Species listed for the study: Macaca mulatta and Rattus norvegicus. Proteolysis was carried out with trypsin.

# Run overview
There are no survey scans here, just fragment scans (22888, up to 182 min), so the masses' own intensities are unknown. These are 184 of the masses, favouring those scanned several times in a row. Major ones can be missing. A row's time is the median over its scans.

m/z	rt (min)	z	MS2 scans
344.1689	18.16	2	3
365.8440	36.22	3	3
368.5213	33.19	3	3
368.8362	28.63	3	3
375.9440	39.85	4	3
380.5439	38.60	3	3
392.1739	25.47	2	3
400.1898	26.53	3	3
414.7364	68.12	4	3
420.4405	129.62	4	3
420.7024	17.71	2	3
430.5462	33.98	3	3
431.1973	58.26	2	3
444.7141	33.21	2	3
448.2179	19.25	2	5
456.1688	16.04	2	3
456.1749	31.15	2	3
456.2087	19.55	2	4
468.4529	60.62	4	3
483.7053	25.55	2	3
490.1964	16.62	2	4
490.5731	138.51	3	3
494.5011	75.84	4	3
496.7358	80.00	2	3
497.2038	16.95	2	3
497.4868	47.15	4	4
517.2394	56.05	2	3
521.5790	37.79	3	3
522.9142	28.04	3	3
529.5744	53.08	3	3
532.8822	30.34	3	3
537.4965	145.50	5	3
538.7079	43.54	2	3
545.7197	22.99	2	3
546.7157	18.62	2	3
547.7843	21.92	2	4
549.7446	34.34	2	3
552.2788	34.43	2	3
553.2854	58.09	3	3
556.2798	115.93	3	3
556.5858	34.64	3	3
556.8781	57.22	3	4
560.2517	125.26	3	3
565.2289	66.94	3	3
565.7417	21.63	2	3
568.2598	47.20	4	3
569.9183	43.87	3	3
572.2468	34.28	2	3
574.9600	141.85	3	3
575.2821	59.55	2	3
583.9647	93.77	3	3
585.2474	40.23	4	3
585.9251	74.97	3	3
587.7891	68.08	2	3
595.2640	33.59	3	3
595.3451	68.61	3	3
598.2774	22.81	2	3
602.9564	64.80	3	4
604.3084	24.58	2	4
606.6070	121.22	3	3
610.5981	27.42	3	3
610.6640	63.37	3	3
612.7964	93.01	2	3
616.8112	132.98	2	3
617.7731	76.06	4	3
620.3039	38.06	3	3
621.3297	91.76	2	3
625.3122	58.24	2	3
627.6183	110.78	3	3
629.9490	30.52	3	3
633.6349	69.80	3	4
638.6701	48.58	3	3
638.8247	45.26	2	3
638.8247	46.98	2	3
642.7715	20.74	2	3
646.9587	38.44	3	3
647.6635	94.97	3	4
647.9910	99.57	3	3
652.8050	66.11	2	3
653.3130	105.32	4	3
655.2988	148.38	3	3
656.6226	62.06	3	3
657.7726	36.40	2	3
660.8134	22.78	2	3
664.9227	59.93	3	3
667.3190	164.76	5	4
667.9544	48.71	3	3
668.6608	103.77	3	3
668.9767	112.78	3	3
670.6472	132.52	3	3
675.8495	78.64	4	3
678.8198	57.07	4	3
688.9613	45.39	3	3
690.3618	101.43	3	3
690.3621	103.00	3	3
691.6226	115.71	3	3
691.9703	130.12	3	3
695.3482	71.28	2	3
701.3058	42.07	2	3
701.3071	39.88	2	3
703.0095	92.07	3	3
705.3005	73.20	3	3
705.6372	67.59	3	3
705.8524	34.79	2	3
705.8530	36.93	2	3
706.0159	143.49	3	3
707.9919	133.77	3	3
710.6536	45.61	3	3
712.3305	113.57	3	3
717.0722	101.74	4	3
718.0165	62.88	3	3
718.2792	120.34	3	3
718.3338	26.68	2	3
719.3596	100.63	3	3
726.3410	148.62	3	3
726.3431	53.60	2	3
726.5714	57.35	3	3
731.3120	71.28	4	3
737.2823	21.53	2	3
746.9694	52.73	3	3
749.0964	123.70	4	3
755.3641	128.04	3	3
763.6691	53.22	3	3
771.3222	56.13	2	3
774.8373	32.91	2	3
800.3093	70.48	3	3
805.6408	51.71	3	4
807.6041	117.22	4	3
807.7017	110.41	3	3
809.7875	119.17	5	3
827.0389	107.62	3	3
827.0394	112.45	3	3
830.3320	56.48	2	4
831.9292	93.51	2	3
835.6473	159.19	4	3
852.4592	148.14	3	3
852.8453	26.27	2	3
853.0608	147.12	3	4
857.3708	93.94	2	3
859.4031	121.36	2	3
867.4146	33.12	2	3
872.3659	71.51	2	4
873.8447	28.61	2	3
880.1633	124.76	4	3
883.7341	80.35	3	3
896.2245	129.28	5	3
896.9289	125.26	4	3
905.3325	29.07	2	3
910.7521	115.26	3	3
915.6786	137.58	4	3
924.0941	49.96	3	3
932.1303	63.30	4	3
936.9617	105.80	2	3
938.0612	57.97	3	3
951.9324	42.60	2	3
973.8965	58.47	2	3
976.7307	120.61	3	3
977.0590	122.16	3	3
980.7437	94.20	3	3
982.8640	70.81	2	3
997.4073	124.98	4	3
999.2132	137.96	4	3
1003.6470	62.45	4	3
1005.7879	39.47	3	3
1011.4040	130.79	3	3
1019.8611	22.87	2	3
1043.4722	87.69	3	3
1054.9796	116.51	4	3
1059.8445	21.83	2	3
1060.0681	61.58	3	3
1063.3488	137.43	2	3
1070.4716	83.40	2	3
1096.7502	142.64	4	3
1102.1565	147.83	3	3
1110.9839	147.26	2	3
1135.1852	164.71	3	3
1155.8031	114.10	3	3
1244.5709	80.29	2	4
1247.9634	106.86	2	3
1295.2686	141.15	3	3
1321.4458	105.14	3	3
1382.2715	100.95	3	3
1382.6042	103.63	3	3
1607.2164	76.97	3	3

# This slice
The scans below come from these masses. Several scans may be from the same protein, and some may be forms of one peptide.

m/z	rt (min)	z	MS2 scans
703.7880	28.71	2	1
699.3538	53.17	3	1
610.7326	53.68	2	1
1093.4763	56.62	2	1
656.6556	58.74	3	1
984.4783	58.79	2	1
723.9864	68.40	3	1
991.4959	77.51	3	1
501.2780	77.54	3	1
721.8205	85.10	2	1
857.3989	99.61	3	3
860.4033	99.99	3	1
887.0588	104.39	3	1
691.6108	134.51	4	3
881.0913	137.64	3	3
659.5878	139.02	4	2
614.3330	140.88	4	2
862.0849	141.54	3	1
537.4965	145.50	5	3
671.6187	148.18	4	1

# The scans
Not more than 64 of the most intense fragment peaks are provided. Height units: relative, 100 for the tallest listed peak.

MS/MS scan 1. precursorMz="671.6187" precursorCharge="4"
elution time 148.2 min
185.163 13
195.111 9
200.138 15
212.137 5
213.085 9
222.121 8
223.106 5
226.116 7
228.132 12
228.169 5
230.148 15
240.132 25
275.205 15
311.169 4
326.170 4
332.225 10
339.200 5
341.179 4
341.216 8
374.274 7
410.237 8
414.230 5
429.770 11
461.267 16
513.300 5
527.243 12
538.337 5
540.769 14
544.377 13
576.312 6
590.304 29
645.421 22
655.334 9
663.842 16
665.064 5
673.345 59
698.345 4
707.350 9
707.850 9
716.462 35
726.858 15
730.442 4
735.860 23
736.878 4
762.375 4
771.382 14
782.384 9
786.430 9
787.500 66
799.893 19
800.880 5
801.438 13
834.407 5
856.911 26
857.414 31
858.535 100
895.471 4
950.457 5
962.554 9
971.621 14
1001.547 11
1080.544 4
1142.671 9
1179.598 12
Fragment annotation:
| m/z | ion |
|---|---|
| 275.205 | y2 |
| 374.274 | y3 |
| 544.377 | y5 |
| 645.421 | y6 |
| 716.462 | y7 |
| 787.500 | y8 |
| 858.535 | y9 |
| 429.770 | y9²⁺ |
| 971.621 | y10 |
| 1142.671 | y12 |
| 230.148 | b2 |
| 782.384 | b7 |
| 895.471 | b8 |
| 1080.544 | b11 |
| 540.769 | b11²⁺ |
| 1179.598 | b12 |
| 590.304 | b12²⁺ |
| 663.842 | b13²⁺ |
| 707.350 | b14²⁺ |
| 735.860 | b15²⁺ |
| 771.382 | b16²⁺ |
| 799.893 | b17²⁺ |
| 856.911 | b18²⁺ |
| 212.137 | b2-H2O |
| 341.179 | b3-H2O |
| 655.334 | b13-NH3²⁺ |
| 698.345 | b14-H2O²⁺ |
| 726.858 | b15-H2O²⁺ |
| 762.375 | b16-H2O²⁺ |
| 200.138 | int NI-CO |
| 228.132 | int NI |
| 228.169 | int VK |
| 707.850 | b14²⁺ iso1 |
| 857.414 | b18²⁺ iso1 |
What it could be:
  TKEQASHLGGAVFSGAGNIAAATGLVKK [firm, 99%]
Protein: Beta-synuclein (Sncb, Q63754, Rattus norvegicus)

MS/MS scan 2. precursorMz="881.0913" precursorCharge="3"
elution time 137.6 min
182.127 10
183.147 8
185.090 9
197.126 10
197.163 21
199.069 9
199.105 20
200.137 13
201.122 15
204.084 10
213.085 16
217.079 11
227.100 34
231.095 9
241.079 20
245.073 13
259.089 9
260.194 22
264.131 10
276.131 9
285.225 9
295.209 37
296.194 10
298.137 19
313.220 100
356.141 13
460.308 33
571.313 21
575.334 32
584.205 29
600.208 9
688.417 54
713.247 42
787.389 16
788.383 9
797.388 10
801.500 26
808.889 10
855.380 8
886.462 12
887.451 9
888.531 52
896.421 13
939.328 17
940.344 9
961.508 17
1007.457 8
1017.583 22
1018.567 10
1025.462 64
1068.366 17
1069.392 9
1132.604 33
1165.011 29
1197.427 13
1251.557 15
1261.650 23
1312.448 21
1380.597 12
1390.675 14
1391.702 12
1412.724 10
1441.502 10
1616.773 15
Fragment annotation:
| m/z | ion |
|---|---|
| 260.194 | y2 |
| 460.308 | y4 |
| 575.334 | y5 |
| 688.417 | y6 |
| 801.500 | y7 |
| 888.531 | y8 |
| 1132.604 | y10 |
| 1261.650 | y11 |
| 1390.675 | y12 |
| 1616.773 | y14 |
| 808.889 | y14²⁺ |
| 1165.011 | y21²⁺ |
| 200.137 | b2 |
| 313.220 | b3 |
| 896.421 | b9 |
| 1025.462 | b10 |
| 1251.557 | b12 |
| 1380.597 | b13 |
| 182.127 | b2-H2O |
| 295.209 | b3-H2O |
| 296.194 | b3-NH3 |
| 197.126 | b4-NH3²⁺ |
| 1007.457 | b10-H2O |
| 285.225 | a3 |
| 199.069 | int ES-H2O |
| 199.105 | int EP-CO |
| 201.122 | int SI |
| 217.079 | int ES |
| 227.100 | int EP |
| 231.095 | int EE-CO |
| 241.079 | int EE-H2O |
| 245.073 | int DE |
| 259.089 | int EE |
| 356.141 | int EPE |
| 584.205 | int PPGC[Carbamidomethyl]GD |
| 600.208 | int PEEED |
What it could be:
  KAIPPGC[Carbamidomethyl]GDEPEEEDESILDTVIK [firm, 99%]
Protein: Complexin-1 (Cplx1, P63041, Rattus norvegicus)

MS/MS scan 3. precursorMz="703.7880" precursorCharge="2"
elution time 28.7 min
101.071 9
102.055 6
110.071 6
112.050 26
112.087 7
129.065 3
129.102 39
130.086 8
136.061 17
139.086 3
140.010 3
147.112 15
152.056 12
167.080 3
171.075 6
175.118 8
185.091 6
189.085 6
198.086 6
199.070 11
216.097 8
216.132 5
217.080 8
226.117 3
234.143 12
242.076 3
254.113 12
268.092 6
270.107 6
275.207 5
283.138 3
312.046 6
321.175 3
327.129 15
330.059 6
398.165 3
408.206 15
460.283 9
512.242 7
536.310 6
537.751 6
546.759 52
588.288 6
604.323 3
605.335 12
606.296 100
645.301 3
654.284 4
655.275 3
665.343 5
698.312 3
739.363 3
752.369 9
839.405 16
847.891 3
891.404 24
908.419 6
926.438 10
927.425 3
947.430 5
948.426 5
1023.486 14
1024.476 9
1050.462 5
Fragment annotation:
| m/z | ion |
|---|---|
| 147.112 | y1 |
| 234.143 | y2 |
| 321.175 | y3 |
| 408.206 | y4 |
| 665.343 | y7 |
| 752.369 | y8 |
| 839.405 | y9 |
| 926.438 | y10 |
| 1023.486 | y11 |
| 512.242 | y11²⁺ |
| 217.080 | b2 |
| 129.102 | y1-H2O |
| 130.086 | y1-NH3 |
| 216.132 | y2-H2O |
| 908.419 | y10-H2O |
| 546.759 | y12-H3PO4²⁺ |
| 199.070 | b2-H2O |
| 189.085 | a2 |
What it could be:
  DTS[Phospho]PSSSSAVSSSK [firm, 99%]
Protein: Periphilin 1 (Pphln1, A0A8I6A7X8, Rattus norvegicus)

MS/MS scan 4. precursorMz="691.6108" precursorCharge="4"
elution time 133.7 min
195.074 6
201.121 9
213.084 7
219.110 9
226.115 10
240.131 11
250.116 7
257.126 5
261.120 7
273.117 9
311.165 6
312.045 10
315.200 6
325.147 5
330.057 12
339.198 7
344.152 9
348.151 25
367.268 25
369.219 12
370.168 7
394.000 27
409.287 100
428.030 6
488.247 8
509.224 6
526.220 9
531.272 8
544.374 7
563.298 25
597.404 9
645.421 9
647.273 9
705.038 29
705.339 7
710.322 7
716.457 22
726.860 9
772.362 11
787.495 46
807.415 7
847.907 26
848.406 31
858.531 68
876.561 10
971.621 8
Fragment annotation:
| m/z | ion |
|---|---|
| 544.374 | y5 |
| 645.421 | y6 |
| 716.457 | y7 |
| 787.495 | y8 |
| 858.531 | y9 |
| 971.621 | y10 |
| 726.860 | b15-H3PO4²⁺ |
| 847.907 | b18-H3PO4²⁺ |
| 273.117 | int SGAG |
| 848.406 | b18-H3PO4²⁺ iso1 |
What it could be:
  TKEQAS[Phospho]HLGGAVFSGAGNIAAATGLVKK [speculative, 35%]
  TKEQASHLGGAVFS[Phospho]GAGNIAAATGLVKK [speculative, 30%]
  T[Phospho]KEQASHLGGAVFSGAGNIAAATGLVKK [speculative, 25%]
The fragments leave the site open.
Protein: Beta-synuclein (Sncb, Q63754, Rattus norvegicus)

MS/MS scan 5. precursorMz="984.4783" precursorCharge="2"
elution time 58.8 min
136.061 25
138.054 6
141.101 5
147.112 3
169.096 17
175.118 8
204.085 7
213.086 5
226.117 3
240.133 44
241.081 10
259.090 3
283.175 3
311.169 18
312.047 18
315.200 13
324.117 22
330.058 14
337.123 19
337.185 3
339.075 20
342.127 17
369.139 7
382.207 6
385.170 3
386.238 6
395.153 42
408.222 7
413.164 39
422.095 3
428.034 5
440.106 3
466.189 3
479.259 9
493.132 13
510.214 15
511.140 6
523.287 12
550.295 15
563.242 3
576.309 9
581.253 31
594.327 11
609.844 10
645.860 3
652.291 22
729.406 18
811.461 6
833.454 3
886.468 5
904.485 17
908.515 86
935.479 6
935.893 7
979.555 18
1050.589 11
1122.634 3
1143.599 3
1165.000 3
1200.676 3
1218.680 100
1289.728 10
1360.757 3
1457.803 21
Fragment annotation:
| m/z | ion |
|---|---|
| 147.112 | y1 |
| 315.200 | y3 |
| 386.238 | y4 |
| 811.461 | y8 |
| 908.515 | y9 |
| 979.555 | y10 |
| 1050.589 | y11 |
| 1218.680 | y13 |
| 609.844 | y13²⁺ |
| 1289.728 | y14 |
| 1360.757 | y15 |
| 1457.803 | y16 |
| 729.406 | y16²⁺ |
| 440.106 | b3 |
| 511.140 | b4 |
| 1200.676 | y13-H2O |
| 241.081 | b2-H3PO4 |
| 342.127 | b3-H3PO4 |
| 422.095 | b3-H2O |
| 413.164 | b4-H3PO4 |
| 493.132 | b4-H2O |
| 510.214 | b5-H3PO4 |
| 581.253 | b6-H3PO4 |
| 652.291 | b7-H3PO4 |
| 935.479 | precursor-H3PO4²⁺ |
| 141.101 | int AP-CO |
| 169.096 | int AP |
| 240.133 | int APA |
| 311.169 | int APAA |
| 337.185 | int PAAP |
| 408.222 | int PAAPA |
| 479.259 | int PAAPAA |
| 523.287 | int PPAEK |
What it could be:
  [Acetyl]-S[Phospho]ETAPAAPAAAPPAEKAPAK [good, 85%]
  [Acetyl]-SET[Phospho]APAAPAAAPPAEKAPAK [speculative, 10%]
The fragments leave the site open.
Protein: a variant or close relative of Histone H1.4 (H1-4, P15865, Rattus norvegicus)

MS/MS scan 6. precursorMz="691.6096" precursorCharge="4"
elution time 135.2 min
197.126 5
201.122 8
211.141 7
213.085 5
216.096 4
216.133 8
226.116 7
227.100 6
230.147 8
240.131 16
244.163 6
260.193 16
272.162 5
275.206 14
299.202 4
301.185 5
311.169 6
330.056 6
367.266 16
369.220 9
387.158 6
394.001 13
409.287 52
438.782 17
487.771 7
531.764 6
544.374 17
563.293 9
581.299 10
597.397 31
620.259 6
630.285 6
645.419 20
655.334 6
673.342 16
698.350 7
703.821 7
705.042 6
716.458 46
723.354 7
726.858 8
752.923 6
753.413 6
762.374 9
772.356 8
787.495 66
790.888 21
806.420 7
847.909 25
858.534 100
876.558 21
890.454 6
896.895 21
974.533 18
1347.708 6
Against scan 1, this peptide measures about 79.96 Da heavier. The peaks in common include scan 1's b2, y2, y5, y6, y7, y8 and y9. Shifted by that mass, divided by the ion's charge: scan 1's b12²⁺ to 630.285, b13²⁺ to 703.821, b18²⁺ to 896.895.
Fragment annotation:
| m/z | ion |
|---|---|
| 275.206 | y2 |
| 544.374 | y5 |
| 645.419 | y6 |
| 716.458 | y7 |
| 787.495 | y8 |
| 858.534 | y9 |
| 752.923 | y16²⁺ |
| 230.147 | b2 |
| 630.285 | b12²⁺ |
| 703.821 | b13²⁺ |
| 896.895 | b18²⁺ |
| 531.764 | b11-H3PO4²⁺ |
| 581.299 | b12-H3PO4²⁺ |
| 698.350 | b14-H3PO4²⁺ |
| 726.858 | b15-H3PO4²⁺ |
| 762.374 | b16-H3PO4²⁺ |
| 790.888 | b17-H3PO4²⁺ |
| 847.909 | b18-H3PO4²⁺ |
| 216.096 | int SGA |
What it could be:
  TKEQAS[Phospho]HLGGAVFSGAGNIAAATGLVKK [good, 95%]
Protein: Beta-synuclein (Sncb, Q63754, Rattus norvegicus)

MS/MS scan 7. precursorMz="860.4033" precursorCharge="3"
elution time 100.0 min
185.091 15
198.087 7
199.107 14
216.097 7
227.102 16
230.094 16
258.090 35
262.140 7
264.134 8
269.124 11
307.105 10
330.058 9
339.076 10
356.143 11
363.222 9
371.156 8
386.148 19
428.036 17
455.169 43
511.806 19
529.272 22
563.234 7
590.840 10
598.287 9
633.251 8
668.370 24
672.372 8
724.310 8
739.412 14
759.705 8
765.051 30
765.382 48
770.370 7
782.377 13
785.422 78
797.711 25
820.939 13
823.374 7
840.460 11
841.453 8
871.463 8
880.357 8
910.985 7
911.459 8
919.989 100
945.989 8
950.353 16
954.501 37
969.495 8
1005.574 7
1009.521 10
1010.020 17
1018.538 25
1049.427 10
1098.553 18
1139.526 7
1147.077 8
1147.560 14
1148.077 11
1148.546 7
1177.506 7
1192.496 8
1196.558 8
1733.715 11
Fragment annotation:
| m/z | ion |
|---|---|
| 363.222 | y6²⁺ |
| 511.806 | y9²⁺ |
| 590.840 | y11²⁺ |
| 672.372 | y12²⁺ |
| 785.422 | y14²⁺ |
| 820.939 | y15²⁺ |
| 871.463 | y16²⁺ |
| 919.989 | y17²⁺ |
| 797.711 | y21³⁺ |
| 1005.574 | y9-NH3 |
| 910.985 | y17-H2O²⁺ |
| 954.501 | y18-H3PO4²⁺ |
| 1018.538 | y19-H3PO4²⁺ |
| 1098.553 | y20-H3PO4²⁺ |
| 1147.077 | y21-H3PO4²⁺ |
| 386.148 | int PC[Carbamidomethyl]Q |
What it could be:
  TSPC[Carbamidomethyl]QS[Phospho]PTAPEYSAPSLPIRPSR [firm, 98%]
Protein: Synaptojanin-1 (Synj1, Q62910, Rattus norvegicus)

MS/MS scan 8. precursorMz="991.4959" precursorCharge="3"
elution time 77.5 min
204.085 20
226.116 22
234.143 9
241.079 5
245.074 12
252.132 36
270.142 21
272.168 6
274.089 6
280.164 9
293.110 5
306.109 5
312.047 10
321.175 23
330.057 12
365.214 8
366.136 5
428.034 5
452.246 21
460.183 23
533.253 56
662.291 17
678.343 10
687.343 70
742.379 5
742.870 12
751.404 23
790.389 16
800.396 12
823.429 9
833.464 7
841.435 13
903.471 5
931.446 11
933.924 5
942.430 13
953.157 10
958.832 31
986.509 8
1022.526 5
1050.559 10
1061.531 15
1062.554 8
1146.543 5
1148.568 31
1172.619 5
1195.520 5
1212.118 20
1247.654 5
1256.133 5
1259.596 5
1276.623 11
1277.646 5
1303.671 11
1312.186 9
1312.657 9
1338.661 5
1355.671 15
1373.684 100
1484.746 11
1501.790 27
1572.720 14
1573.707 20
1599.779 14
Fragment annotation:
| m/z | ion |
|---|---|
| 234.143 | y2 |
| 321.175 | y3 |
| 533.253 | y5 |
| 662.291 | y6 |
| 790.389 | y7 |
| 903.471 | y8 |
| 452.246 | y8²⁺ |
| 1061.531 | y10 |
| 1148.568 | y11 |
| 1276.623 | y12 |
| 1373.684 | y13 |
| 687.343 | y13²⁺ |
| 1212.118 | y22²⁺ |
| 1312.186 | y24²⁺ |
| 931.446 | b8 |
| 1599.779 | b14 |
| 800.396 | b14²⁺ |
| 986.509 | y9-H2O |
| 1259.596 | y12-NH3 |
| 1355.671 | y13-H2O |
| 678.343 | y13-H2O²⁺ |
| 742.379 | y14-H2O²⁺ |
| 742.870 | y14-NH3²⁺ |
| 1303.671 | y24-NH3²⁺ |
| 252.132 | b3-H3PO4 |
| 365.214 | b4-H3PO4 |
| 833.464 | b8-H3PO4 |
| 1501.790 | b14-H3PO4 |
| 751.404 | b14-H3PO4²⁺ |
| 1277.646 | b24-H3PO4²⁺ |
| 958.832 | precursor-H3PO4³⁺ |
| 226.116 | int PQ |
What it could be:
  T[Phospho]PALSPQRPLTTQQPQSGTLKEPDSSK [tentative, 55%]
  TPALS[Phospho]PQRPLTTQQPQSGTLKEPDSSK [tentative, 45%]
The fragments leave the site open.
Protein: Synapsin-2 (Syn2, Q63537, Rattus norvegicus)

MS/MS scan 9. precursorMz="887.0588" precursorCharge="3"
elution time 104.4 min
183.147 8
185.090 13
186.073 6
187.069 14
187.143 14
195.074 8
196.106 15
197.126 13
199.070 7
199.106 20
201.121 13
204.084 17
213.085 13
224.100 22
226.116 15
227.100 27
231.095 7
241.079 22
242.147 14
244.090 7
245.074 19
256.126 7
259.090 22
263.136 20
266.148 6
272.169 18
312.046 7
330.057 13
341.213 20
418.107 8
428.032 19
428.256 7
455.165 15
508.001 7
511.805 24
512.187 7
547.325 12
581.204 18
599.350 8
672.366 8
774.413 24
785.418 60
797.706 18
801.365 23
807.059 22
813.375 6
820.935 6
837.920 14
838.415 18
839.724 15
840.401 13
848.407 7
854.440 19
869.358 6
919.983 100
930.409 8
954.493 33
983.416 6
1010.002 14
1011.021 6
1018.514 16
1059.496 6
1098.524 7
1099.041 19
Compared with scan 7, the neutral mass is about 79.97 Da heavier. Shared peaks include that scan's y9²⁺, y12²⁺, y14²⁺, y15²⁺, y17²⁺ and y21³⁺.
Fragment annotation:
| m/z | ion |
|---|---|
| 511.805 | y9²⁺ |
| 547.325 | y10²⁺ |
| 672.366 | y12²⁺ |
| 785.418 | y14²⁺ |
| 820.935 | y15²⁺ |
| 919.983 | y17²⁺ |
| 797.706 | y21³⁺ |
| 954.493 | y18-H3PO4²⁺ |
| 1018.514 | y19-H3PO4²⁺ |
| 256.126 | int SAP |
What it could be:
  TS[Phospho]PC[Carbamidomethyl]QS[Phospho]PTAPEYSAPSLPIRPSR [fair, 70%]
  T[Phospho]SPC[Carbamidomethyl]QS[Phospho]PTAPEYSAPSLPIRPSR [speculative, 20%]
The fragments leave the site open.
Protein: Synaptojanin-1 (Synj1, Q62910, Rattus norvegicus)

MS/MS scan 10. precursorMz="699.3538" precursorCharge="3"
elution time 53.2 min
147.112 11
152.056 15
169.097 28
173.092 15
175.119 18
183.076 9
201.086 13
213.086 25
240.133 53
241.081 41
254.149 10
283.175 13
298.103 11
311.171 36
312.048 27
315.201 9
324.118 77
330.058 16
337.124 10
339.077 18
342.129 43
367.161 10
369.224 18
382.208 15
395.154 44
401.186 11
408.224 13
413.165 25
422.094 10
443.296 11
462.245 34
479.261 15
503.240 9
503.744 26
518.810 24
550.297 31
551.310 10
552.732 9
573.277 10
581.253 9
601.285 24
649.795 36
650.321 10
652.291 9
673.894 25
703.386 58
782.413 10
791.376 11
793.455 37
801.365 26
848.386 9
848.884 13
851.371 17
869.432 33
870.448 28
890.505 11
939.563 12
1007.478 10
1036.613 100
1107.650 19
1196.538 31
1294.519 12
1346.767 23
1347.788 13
Relative to scan 5, this peptide measures about 128.10 Da heavier. Recurring here: scan 5's y1. Moved by the same mass: scan 5's y3 to 443.296 (y4 here), y8 to 939.563 (y9 here), y9 to 1036.613 (y10 here), y10 to 1107.650 (y11 here), y13 to 1346.767 (y14 here).
Fragment annotation:
| m/z | ion |
|---|---|
| 147.112 | y1 |
| 443.296 | y4 |
| 939.563 | y9 |
| 1036.613 | y10 |
| 518.810 | y10²⁺ |
| 1107.650 | y11 |
| 1346.767 | y14 |
| 673.894 | y14²⁺ |
| 793.455 | y17²⁺ |
| 241.081 | b2-H3PO4 |
| 342.129 | b3-H3PO4 |
| 422.094 | b3-H2O |
| 413.165 | b4-H3PO4 |
| 581.253 | b6-H3PO4 |
| 652.291 | b7-H3PO4 |
| 240.133 | int APA |
| 311.171 | int APAA |
| 408.224 | int PAAPA |
| 479.261 | int PAAPAA |
What it could be:
  [Acetyl]-S[Phospho]ETAPAAPAAAPPAEKAPAKK [good, 95%]
Protein: a variant or close relative of Histone H1.4 (H1-4, P15865, Rattus norvegicus)

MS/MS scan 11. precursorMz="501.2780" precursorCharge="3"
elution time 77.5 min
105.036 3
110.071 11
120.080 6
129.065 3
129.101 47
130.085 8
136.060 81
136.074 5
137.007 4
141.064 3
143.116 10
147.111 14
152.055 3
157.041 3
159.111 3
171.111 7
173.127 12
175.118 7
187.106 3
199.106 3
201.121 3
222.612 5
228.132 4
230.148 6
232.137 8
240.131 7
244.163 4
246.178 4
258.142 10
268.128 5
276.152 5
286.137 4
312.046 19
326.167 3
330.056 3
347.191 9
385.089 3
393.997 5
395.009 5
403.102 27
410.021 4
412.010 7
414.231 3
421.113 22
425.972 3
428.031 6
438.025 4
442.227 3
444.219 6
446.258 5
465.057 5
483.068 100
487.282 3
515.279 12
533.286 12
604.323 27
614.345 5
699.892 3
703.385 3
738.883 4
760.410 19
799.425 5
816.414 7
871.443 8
Fragment annotation:
| m/z | ion |
|---|---|
| 147.111 | y1 |
| 276.152 | y2 |
| 347.191 | y3 |
| 446.258 | y4 |
| 533.286 | y5 |
| 604.323 | y6 |
| 703.385 | y7 |
| 760.410 | y8 |
| 230.148 | b2 |
| 515.279 | b5 |
| 258.142 | b5²⁺ |
| 614.345 | b6 |
| 799.425 | b8 |
| 129.101 | y1-H2O |
| 130.085 | y1-NH3 |
| 871.443 | y9-NH3 |
| 487.282 | a5 |
| 228.132 | int GVA |
| 268.128 | int EGV-H2O |
| 286.137 | int EGV |
| 414.231 | int KEGV |
What it could be:
  TKEGVVQGVASVAEK [firm, 99%]
Protein: Beta-synuclein (Sncb, Q63754, Rattus norvegicus)

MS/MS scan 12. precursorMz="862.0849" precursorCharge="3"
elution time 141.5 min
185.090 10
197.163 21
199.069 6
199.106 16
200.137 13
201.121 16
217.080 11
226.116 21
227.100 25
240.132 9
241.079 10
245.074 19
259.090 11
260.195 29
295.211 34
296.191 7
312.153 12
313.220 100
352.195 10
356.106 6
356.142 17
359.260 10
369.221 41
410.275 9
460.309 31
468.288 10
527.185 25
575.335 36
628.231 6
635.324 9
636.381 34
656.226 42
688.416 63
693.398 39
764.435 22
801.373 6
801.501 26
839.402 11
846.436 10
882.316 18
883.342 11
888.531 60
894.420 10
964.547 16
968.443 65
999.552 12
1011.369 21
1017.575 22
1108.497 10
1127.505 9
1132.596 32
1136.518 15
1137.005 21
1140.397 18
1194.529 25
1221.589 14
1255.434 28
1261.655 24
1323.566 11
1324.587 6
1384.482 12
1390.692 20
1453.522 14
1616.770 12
Relative to scan 2, this peptide measures about 57.02 Da lighter. Recurring here: that scan's y5, y6, y7, y8, y10, y11, y12 and y14. Moved by the same mass, divided by the ion's charge: that scan's b9 to 839.402, b10 to 968.443, b12 to 1194.529, b13 to 1323.566, y21²⁺ to 1136.518.
Fragment annotation:
| m/z | ion |
|---|---|
| 260.195 | y2 |
| 359.260 | y3 |
| 460.309 | y4 |
| 575.335 | y5 |
| 688.416 | y6 |
| 801.501 | y7 |
| 888.531 | y8 |
| 1017.575 | y9 |
| 1132.596 | y10 |
| 1261.655 | y11 |
| 1390.692 | y12 |
| 1616.770 | y14 |
| 1136.518 | y21²⁺ |
| 200.137 | b2 |
| 313.220 | b3 |
| 410.275 | b4 |
| 839.402 | b9 |
| 968.443 | b10 |
| 1194.529 | b12 |
| 1323.566 | b13 |
| 999.552 | y9-H2O |
| 1127.505 | y21-H2O²⁺ |
| 295.211 | b3-H2O |
| 296.191 | b3-NH3 |
| 883.342 | b17-H2O²⁺ |
| 199.069 | int ES-H2O |
| 199.106 | int EP-CO |
| 201.121 | int SI |
| 217.080 | int ES |
| 227.100 | int EP |
| 241.079 | int EE-H2O |
| 245.074 | int DE |
| 259.090 | int EE |
| 356.142 | int EPE |
| 527.185 | int PPGCGD |
What it could be:
  KAIPPGCGDEPEEEDESILDTVIK [firm, 99%]
Protein: Complexin-1 (Cplx1, P63041, Rattus norvegicus)

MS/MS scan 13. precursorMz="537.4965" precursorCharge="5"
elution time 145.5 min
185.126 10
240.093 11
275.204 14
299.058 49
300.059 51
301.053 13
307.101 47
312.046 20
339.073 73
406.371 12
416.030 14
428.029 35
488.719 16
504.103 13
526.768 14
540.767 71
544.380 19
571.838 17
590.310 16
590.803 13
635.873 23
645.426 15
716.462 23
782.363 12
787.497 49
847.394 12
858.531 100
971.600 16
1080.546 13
The same neutral mass as scan 1, at another charge, but 3 min earlier. Shared peaks include that scan's b12²⁺, y2, y5, y6, y7, y8, y9 and y10.
Fragment annotation:
| m/z | ion |
|---|---|
| 275.204 | y2 |
| 544.380 | y5 |
| 645.426 | y6 |
| 716.462 | y7 |
| 787.497 | y8 |
| 858.531 | y9 |
| 971.600 | y10 |
| 571.838 | y12²⁺ |
| 635.873 | y14²⁺ |
| 782.363 | b7 |
| 1080.546 | b11 |
| 540.767 | b11²⁺ |
| 590.310 | b12²⁺ |
| 185.126 | int IA |
What it could be:
  TKEQASHLGGAVFSGAGNIAAATGLVKK [good, 90%]
Protein: Beta-synuclein (Sncb, Q63754, Rattus norvegicus)

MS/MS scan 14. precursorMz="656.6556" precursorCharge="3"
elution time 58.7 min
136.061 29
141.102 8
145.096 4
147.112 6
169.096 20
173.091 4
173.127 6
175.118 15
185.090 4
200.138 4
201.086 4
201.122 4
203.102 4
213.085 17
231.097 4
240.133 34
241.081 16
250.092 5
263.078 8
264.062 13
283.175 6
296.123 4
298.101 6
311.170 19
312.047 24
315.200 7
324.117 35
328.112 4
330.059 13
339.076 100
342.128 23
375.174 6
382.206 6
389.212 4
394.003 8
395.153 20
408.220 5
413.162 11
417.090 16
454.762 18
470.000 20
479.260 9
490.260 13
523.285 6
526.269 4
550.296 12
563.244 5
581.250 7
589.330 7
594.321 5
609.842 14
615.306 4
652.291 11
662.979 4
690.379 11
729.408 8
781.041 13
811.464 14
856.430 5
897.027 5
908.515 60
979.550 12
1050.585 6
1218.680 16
The same neutral mass as scan 5, in a different charge state and at about the same time. The peaks in common include that scan's y3, y8, y9, y10, y11, y13, y13²⁺ and y16²⁺.
Fragment annotation:
| m/z | ion |
|---|---|
| 147.112 | y1 |
| 315.200 | y3 |
| 811.464 | y8 |
| 908.515 | y9 |
| 454.762 | y9²⁺ |
| 979.550 | y10 |
| 1050.585 | y11 |
| 1218.680 | y13 |
| 609.842 | y13²⁺ |
| 729.408 | y16²⁺ |
| 200.138 | y2-H2O |
| 201.122 | y2-NH3 |
| 241.081 | b2-H3PO4 |
| 342.128 | b3-H3PO4 |
| 413.162 | b4-H3PO4 |
| 581.250 | b6-H3PO4 |
| 652.291 | b7-H3PO4 |
| 240.133 | int APA |
| 311.170 | int APAA |
| 408.220 | int PAAPA |
| 479.260 | int PAAPAA |
| 523.285 | int PPAEK |
| 594.321 | int PPAEKA |
What it could be:
  [Acetyl]-S[Phospho]ETAPAAPAAAPPAEKAPAK [good, 85%]
  [Acetyl]-SET[Phospho]APAAPAAAPPAEKAPAK [speculative, 15%]
The fragments leave the site open.
Protein: a variant or close relative of Histone H1.4 (H1-4, P15865, Rattus norvegicus)

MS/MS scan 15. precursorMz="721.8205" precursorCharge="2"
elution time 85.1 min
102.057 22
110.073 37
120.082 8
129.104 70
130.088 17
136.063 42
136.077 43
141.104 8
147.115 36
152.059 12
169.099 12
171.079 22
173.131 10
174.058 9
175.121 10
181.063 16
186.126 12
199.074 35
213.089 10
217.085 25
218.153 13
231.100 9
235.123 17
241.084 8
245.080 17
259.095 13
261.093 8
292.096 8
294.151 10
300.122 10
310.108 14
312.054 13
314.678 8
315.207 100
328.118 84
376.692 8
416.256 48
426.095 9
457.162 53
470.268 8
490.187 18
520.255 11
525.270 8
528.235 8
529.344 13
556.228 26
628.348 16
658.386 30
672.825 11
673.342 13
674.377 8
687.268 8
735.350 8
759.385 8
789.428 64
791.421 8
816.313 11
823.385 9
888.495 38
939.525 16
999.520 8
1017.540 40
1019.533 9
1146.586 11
Fragment annotation:
| m/z | ion |
|---|---|
| 175.121 | y1 |
| 416.256 | y3 |
| 888.495 | y7 |
| 1017.540 | y8 |
| 1146.586 | y9 |
| 426.095 | b3 |
| 999.520 | y8-H2O |
| 199.074 | b2-H3PO4 |
| 328.118 | b3-H3PO4 |
| 457.162 | b4-H3PO4 |
| 672.825 | precursor-H3PO4²⁺ |
What it could be:
  [Acetyl]-S[Phospho]SEELAC[Carbamidomethyl]KLQR [tentative, 60%]
  [Acetyl]-SS[Phospho]EELAC[Carbamidomethyl]KLQR [speculative, 35%]
The fragments leave the site open.
Protein: EF-hand domain family, member D1 (Efhd1, D4A9T5, Rattus norvegicus)

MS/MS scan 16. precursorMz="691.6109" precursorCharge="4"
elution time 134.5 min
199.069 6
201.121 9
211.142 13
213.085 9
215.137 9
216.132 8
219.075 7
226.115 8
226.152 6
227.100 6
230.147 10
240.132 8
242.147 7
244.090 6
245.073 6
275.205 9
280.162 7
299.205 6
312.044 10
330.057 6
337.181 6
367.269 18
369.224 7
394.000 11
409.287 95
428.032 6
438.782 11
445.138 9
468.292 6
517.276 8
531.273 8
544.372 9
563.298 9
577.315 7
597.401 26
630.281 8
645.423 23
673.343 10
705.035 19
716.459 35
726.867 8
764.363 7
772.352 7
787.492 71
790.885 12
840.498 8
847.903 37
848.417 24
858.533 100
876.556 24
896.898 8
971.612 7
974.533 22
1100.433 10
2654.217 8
The same precursor as scan 6. The peaks in common include that scan's b12²⁺, b18²⁺, y2, y5, y6, y7, y8 and y9.
Fragment annotation:
| m/z | ion |
|---|---|
| 275.205 | y2 |
| 544.372 | y5 |
| 645.423 | y6 |
| 716.459 | y7 |
| 787.492 | y8 |
| 858.533 | y9 |
| 971.612 | y10 |
| 230.147 | b2 |
| 630.281 | b12²⁺ |
| 896.898 | b18²⁺ |
| 764.363 | b7-H3PO4 |
| 726.867 | b15-H3PO4²⁺ |
| 790.885 | b17-H3PO4²⁺ |
| 847.903 | b18-H3PO4²⁺ |
What it could be:
  TKEQAS[Phospho]HLGGAVFSGAGNIAAATGLVKK [fair, 65%]
  TKEQASHLGGAVFS[Phospho]GAGNIAAATGLVKK [speculative, 20%]
  another sequence or form [speculative, 15%]
The fragments leave the site open.
Protein: Beta-synuclein (Sncb, Q63754, Rattus norvegicus)

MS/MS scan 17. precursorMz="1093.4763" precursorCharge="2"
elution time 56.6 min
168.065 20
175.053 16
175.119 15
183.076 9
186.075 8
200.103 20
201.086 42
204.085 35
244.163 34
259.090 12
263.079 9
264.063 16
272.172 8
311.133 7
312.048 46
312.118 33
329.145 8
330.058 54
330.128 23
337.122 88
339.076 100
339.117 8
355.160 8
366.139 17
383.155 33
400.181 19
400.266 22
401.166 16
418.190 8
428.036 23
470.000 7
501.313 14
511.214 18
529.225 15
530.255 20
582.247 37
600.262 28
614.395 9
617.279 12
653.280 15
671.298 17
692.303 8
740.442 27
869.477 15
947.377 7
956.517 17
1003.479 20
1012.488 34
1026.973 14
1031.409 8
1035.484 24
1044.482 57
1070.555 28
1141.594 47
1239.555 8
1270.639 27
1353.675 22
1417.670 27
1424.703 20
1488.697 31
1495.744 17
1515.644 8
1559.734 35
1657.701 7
Fragment annotation:
| m/z | ion |
|---|---|
| 244.163 | y2 |
| 400.266 | y3 |
| 501.313 | y4 |
| 614.395 | y5 |
| 1239.555 | y11 |
| 1515.644 | y13 |
| 1657.701 | y15 |
| 201.086 | b2 |
| 330.128 | b3 |
| 401.166 | b4 |
| 529.225 | b5 |
| 600.262 | b6 |
| 671.298 | b7 |
| 947.377 | b9 |
| 740.442 | y7-H3PO4 |
| 869.477 | y8-H3PO4 |
| 956.517 | y9-H3PO4 |
| 1070.555 | y10-H3PO4 |
| 1141.594 | y11-H3PO4 |
| 1270.639 | y12-H3PO4 |
| 1417.670 | y13-H3PO4 |
| 1488.697 | y14-H3PO4 |
| 1559.734 | y15-H3PO4 |
| 183.076 | b2-H2O |
| 312.118 | b3-H2O |
| 383.155 | b4-H2O |
| 511.214 | b5-H2O |
| 582.247 | b6-H2O |
| 653.280 | b7-H2O |
| 1044.482 | precursor-H3PO4²⁺ |
| 200.103 | int AQ |
| 311.133 | int EAQ-H2O |
| 329.145 | int EAQ |
| 400.181 | int AEAQ |
What it could be:
  EAEAQAAM[Oxidation]EANSEGS[Phospho]LTRPK [good, 95%]
Protein: Complexin-1 (Cplx1, P63041, Rattus norvegicus)

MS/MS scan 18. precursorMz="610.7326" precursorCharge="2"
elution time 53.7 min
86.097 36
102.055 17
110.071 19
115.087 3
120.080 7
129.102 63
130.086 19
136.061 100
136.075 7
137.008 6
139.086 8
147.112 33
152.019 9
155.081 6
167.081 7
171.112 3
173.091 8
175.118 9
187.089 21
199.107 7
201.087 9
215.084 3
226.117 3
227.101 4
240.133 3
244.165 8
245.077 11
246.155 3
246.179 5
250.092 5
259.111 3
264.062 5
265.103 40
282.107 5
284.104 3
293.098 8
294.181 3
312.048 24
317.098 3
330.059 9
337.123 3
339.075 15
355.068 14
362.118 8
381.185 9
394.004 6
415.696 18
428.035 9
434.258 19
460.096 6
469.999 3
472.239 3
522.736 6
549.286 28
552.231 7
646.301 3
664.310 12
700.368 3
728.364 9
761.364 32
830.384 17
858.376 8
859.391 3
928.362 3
Fragment annotation: -
What it could be: unknown

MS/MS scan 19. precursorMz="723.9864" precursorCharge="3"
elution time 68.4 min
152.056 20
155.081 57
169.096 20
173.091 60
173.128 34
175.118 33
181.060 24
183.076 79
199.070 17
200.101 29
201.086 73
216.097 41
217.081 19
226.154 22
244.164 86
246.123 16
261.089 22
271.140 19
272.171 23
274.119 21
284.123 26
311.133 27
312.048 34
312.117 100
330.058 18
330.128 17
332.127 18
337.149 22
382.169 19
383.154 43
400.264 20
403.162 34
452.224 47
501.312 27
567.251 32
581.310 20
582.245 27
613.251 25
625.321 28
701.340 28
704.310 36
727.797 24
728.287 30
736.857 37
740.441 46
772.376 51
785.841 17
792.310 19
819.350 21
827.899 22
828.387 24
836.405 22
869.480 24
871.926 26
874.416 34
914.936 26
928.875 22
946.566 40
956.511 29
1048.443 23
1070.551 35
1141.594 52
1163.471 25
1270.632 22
Relative to scan 17, this peptide measures about 16.00 Da lighter. The peaks in common include scan 17's b2, b3, y2, y3 and y4.
Fragment annotation:
| m/z | ion |
|---|---|
| 244.164 | y2 |
| 400.264 | y3 |
| 501.312 | y4 |
| 785.841 | y14²⁺ |
| 201.086 | b2 |
| 330.128 | b3 |
| 226.154 | y2-H2O |
| 740.441 | y7-H3PO4 |
| 869.480 | y8-H3PO4 |
| 956.511 | y9-H3PO4 |
| 1070.551 | y10-H3PO4 |
| 1141.594 | y11-H3PO4 |
| 1270.632 | y12-H3PO4 |
| 701.340 | y13-H3PO4²⁺ |
| 736.857 | y14-H3PO4²⁺ |
| 772.376 | y15-H3PO4²⁺ |
| 836.405 | y16-H3PO4²⁺ |
| 871.926 | y17-H3PO4²⁺ |
| 183.076 | b2-H2O |
| 312.117 | b3-H2O |
| 383.154 | b4-H2O |
| 582.245 | b6-H2O |
| 173.091 | a2 |
| 199.070 | int SE-H2O |
| 200.101 | int AQ |
| 217.081 | int SE |
| 261.089 | int ME |
| 271.140 | int AQA |
| 274.119 | int AAM |
| 332.127 | int AME |
| 403.162 | int AAME |
What it could be:
  EAEAQAAMEANSEGS[Phospho]LTRPK [good, 95%]
Protein: Complexin-1 (Cplx1, P63041, Rattus norvegicus)

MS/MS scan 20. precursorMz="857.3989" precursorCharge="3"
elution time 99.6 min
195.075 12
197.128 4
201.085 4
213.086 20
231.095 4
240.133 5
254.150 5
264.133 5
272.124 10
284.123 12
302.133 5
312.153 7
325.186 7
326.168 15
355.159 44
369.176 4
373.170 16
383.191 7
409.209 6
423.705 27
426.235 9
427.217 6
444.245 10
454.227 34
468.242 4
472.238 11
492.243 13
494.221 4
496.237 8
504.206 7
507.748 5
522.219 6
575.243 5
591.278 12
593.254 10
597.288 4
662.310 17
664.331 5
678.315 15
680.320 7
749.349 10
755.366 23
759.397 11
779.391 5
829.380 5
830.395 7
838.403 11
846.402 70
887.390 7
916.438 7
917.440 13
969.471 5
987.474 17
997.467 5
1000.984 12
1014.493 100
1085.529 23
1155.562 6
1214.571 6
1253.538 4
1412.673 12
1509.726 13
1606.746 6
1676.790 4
Fragment annotation:
| m/z | ion |
|---|---|
| 591.278 | y5 |
| 678.315 | y6 |
| 749.349 | y7 |
| 846.402 | y8 |
| 423.705 | y8²⁺ |
| 917.440 | y9 |
| 1014.493 | y10 |
| 507.748 | y10²⁺ |
| 1085.529 | y11 |
| 1214.571 | y12 |
| 1412.673 | y14 |
| 1509.726 | y15 |
| 755.366 | y15²⁺ |
| 887.390 | y17²⁺ |
| 272.124 | b3 |
| 373.170 | b4 |
| 472.238 | b5 |
| 829.380 | y8-NH3 |
| 997.467 | y10-NH3 |
| 838.403 | y17-H3PO4²⁺ |
| 1000.984 | y20-H3PO4²⁺ |
| 355.159 | b4-H2O |
| 454.227 | b5-H2O |
| 779.391 | b8-H2O |
| 444.245 | a5 |
| 197.128 | int VP |
| 201.085 | int AE |
| 213.086 | int PD |
| 231.095 | int ET |
| 240.133 | int APA |
| 284.123 | int AET-H2O |
| 302.133 | int AET |
| 312.153 | int VPD |
| 326.168 | int PDL |
| 369.176 | int EAPA |
| 427.217 | int ETVP |
| 496.237 | int PPTEA |
What it could be:
  AAETVPDLPS[Phospho]PPTEAPAPASNTSNR [firm, 99%]
Protein: Target of myb1 like 2 membrane trafficking protein (Tom1l2, A0A8I5ZP70, Rattus norvegicus)

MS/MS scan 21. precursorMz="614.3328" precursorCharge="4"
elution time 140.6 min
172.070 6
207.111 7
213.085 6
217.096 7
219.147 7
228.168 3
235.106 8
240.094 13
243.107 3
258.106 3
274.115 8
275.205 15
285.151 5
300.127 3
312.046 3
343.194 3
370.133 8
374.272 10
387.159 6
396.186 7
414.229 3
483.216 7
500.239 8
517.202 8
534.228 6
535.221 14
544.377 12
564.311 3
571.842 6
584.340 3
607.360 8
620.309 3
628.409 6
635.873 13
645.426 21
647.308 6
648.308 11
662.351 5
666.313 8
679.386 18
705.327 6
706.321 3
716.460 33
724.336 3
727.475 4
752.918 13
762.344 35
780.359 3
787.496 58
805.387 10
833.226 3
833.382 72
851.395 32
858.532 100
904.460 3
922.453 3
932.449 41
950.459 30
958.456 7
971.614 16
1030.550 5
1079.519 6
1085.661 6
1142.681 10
Against scan 1, this peptide measures about 229.14 Da lighter. Shared peaks include scan 1's y3, y5, y6, y7, y8, y9, y10 and y12. Shifted by that mass: that scan's b8 to 666.313 (b6 here), b11 to 851.395 (b9 here), b12 to 950.459 (b10 here).
Fragment annotation:
| m/z | ion |
|---|---|
| 275.205 | y2 |
| 374.272 | y3 |
| 544.377 | y5 |
| 645.426 | y6 |
| 716.460 | y7 |
| 787.496 | y8 |
| 858.532 | y9 |
| 971.614 | y10 |
| 1085.661 | y11 |
| 1142.681 | y12 |
| 571.842 | y12²⁺ |
| 607.360 | y13²⁺ |
| 635.873 | y14²⁺ |
| 679.386 | y15²⁺ |
| 752.918 | y16²⁺ |
| 258.106 | b2 |
| 666.313 | b6 |
| 780.359 | b8 |
| 851.395 | b9 |
| 950.459 | b10 |
| 240.094 | b2-H2O |
| 535.221 | b5-H2O |
| 648.308 | b6-H2O |
| 705.327 | b7-H2O |
| 762.344 | b8-H2O |
| 833.382 | b9-H2O |
| 932.449 | b10-H2O |
| 1079.519 | b11-H2O |
| 172.070 | int GN |
| 207.111 | int FS-CO |
| 217.096 | int FS-H2O |
| 228.168 | int VK |
| 235.106 | int FS |
| 243.107 | int AGN |
| 285.151 | int GNI |
| 300.127 | int GAGN |
| 343.194 | int ATGL |
What it could be:
  EQASHLGGAVFSGAGNIAAATGLVKK [firm, 99%]
Protein: Beta-synuclein (Sncb, Q63754, Rattus norvegicus)

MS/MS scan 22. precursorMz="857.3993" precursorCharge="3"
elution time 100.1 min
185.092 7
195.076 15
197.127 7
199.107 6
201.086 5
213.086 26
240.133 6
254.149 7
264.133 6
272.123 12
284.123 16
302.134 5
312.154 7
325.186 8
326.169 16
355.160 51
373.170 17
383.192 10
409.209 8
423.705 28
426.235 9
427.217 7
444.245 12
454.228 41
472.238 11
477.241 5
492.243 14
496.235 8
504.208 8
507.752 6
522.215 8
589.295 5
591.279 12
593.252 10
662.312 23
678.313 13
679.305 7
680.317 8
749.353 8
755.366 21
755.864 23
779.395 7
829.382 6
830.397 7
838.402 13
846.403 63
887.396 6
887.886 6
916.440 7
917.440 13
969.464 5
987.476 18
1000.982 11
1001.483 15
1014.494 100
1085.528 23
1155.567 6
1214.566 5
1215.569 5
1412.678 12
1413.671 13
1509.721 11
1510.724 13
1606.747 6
Same precursor as scan 20. The peaks in common include that scan's y10, y10²⁺, y11, y12, y14, y15, y15²⁺ and y17²⁺.
Fragment annotation:
| m/z | ion |
|---|---|
| 477.241 | y4 |
| 591.279 | y5 |
| 678.313 | y6 |
| 749.353 | y7 |
| 846.403 | y8 |
| 423.705 | y8²⁺ |
| 917.440 | y9 |
| 1014.494 | y10 |
| 507.752 | y10²⁺ |
| 1085.528 | y11 |
| 1214.566 | y12 |
| 1412.678 | y14 |
| 1509.721 | y15 |
| 755.366 | y15²⁺ |
| 887.396 | y17²⁺ |
| 272.123 | b3 |
| 373.170 | b4 |
| 472.238 | b5 |
| 829.382 | y8-NH3 |
| 838.402 | y17-H3PO4²⁺ |
| 1000.982 | y20-H3PO4²⁺ |
| 355.160 | b4-H2O |
| 454.228 | b5-H2O |
| 779.395 | b8-H2O |
| 444.245 | a5 |
| 185.092 | int PD-CO |
| 197.127 | int VP |
| 199.107 | int PT |
| 201.086 | int AE |
| 213.086 | int PD |
| 240.133 | int APA |
| 284.123 | int AET-H2O |
| 302.134 | int AET |
| 312.154 | int VPD |
| 326.169 | int PDL |
| 427.217 | int ETVP |
| 496.235 | int PPTEA |
| 755.864 | y15²⁺ iso1 |
| 1001.483 | y20-H3PO4²⁺ iso1 |
| 1215.569 | y12 iso1 |
| 1413.671 | y14 iso1 |
| 1510.724 | y15 iso1 |
What it could be:
  AAETVPDLPS[Phospho]PPTEAPAPASNTSNR [firm, 99%]
Protein: Target of myb1 like 2 membrane trafficking protein (Tom1l2, A0A8I5ZP70, Rattus norvegicus)

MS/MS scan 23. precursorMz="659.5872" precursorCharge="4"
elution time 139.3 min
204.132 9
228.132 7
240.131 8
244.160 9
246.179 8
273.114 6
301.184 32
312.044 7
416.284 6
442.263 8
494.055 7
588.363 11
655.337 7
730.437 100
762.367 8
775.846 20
Fragment annotation:
| m/z | ion |
|---|---|
| 246.179 | y2 |
| 416.284 | y4 |
| 588.363 | y6 |
| 730.437 | y8 |
| 775.846 | b15²⁺ |
| 762.367 | b16-H3PO4²⁺ |
| 228.132 | int NI |
What it could be:
  TKEQAS[Phospho]HLGGAVFSGAGNIAAATGLVK [speculative, 30%]
  TKEQASHLGGAVFS[Phospho]GAGNIAAATGLVK [speculative, 15%]
  T[Phospho]KEQASHLGGAVFSGAGNIAAATGLVK [speculative, 10%]
  another sequence or form [tentative, 45%]
The fragments leave the site open.
Protein: Beta-synuclein (Sncb, Q63754, Rattus norvegicus), if the peptide is right

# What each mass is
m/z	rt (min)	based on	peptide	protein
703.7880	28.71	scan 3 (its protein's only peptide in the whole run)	DTS[Phospho]PSSSSAVSSSK	Pphln1 (rests on one peptide)
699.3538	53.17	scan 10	[Acetyl]-S[Phospho]ETAPAAPAAAPPAEKAPAKK	a variant or close relative of H1-4
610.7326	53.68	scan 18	unlabelled	-
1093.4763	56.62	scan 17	EAEAQAAM[Oxidation]EANSEGS[Phospho]LTRPK	Cplx1
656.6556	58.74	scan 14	[Acetyl]-S[Phospho]ETAPAAPAAAPPAEKAPAK (site uncertain)	a variant or close relative of H1-4
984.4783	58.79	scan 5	[Acetyl]-S[Phospho]ETAPAAPAAAPPAEKAPAK (site uncertain)	a variant or close relative of H1-4
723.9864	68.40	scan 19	EAEAQAAMEANSEGS[Phospho]LTRPK	Cplx1
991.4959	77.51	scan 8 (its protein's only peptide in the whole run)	T[Phospho]PALSPQRPLTTQQPQSGTLKEPDSSK (site uncertain)	Syn2 (rests on one peptide)
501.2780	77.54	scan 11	TKEGVVQGVASVAEK	Sncb
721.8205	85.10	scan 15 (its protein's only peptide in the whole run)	[Acetyl]-S[Phospho]SEELAC[Carbamidomethyl]KLQR (site uncertain)	Efhd1 (rests on one peptide)
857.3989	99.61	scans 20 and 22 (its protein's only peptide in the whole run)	AAETVPDLPS[Phospho]PPTEAPAPASNTSNR	Tom1l2 (rests on one peptide)
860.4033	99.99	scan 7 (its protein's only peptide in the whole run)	TSPC[Carbamidomethyl]QS[Phospho]PTAPEYSAPSLPIRPSR	Synj1 (rests on one peptide)
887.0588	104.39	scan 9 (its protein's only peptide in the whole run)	TS[Phospho]PC[Carbamidomethyl]QS[Phospho]PTAPEYSAPSLPIRPSR (site uncertain)	Synj1 (rests on one peptide)
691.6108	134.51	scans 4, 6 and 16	TKEQAS[Phospho]HLGGAVFSGAGNIAAATGLVKK	Sncb
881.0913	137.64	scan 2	KAIPPGC[Carbamidomethyl]GDEPEEEDESILDTVIK	Cplx1
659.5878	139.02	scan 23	TKEQAS[Phospho]HLGGAVFSGAGNIAAATGLVK (only a guess)	Sncb, if the peptide is right
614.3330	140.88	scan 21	EQASHLGGAVFSGAGNIAAATGLVKK	Sncb
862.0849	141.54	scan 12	KAIPPGCGDEPEEEDESILDTVIK	Cplx1
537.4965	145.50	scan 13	TKEQASHLGGAVFSGAGNIAAATGLVKK	Sncb
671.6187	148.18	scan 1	TKEQASHLGGAVFSGAGNIAAATGLVKK	Sncb

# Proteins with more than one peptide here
- Scans 1, 4, 6, 11, 13, 16 and 21: 3 peptides of Beta-synuclein (Sncb, Q63754, Rattus norvegicus). These scans cover residues 44-86 of its 137 residues. Scan 23 may belong here too.
- Scans 2, 12, 17 and 19: 2 peptides of Complexin-1 (Cplx1, P63041, Rattus norvegicus). These scans cover residues 79-122 of its 134 residues.
- Scans 5, 10 and 14: 2 peptides of Histone H1.4 (H1-4, P15865, Rattus norvegicus) or of its close relatives.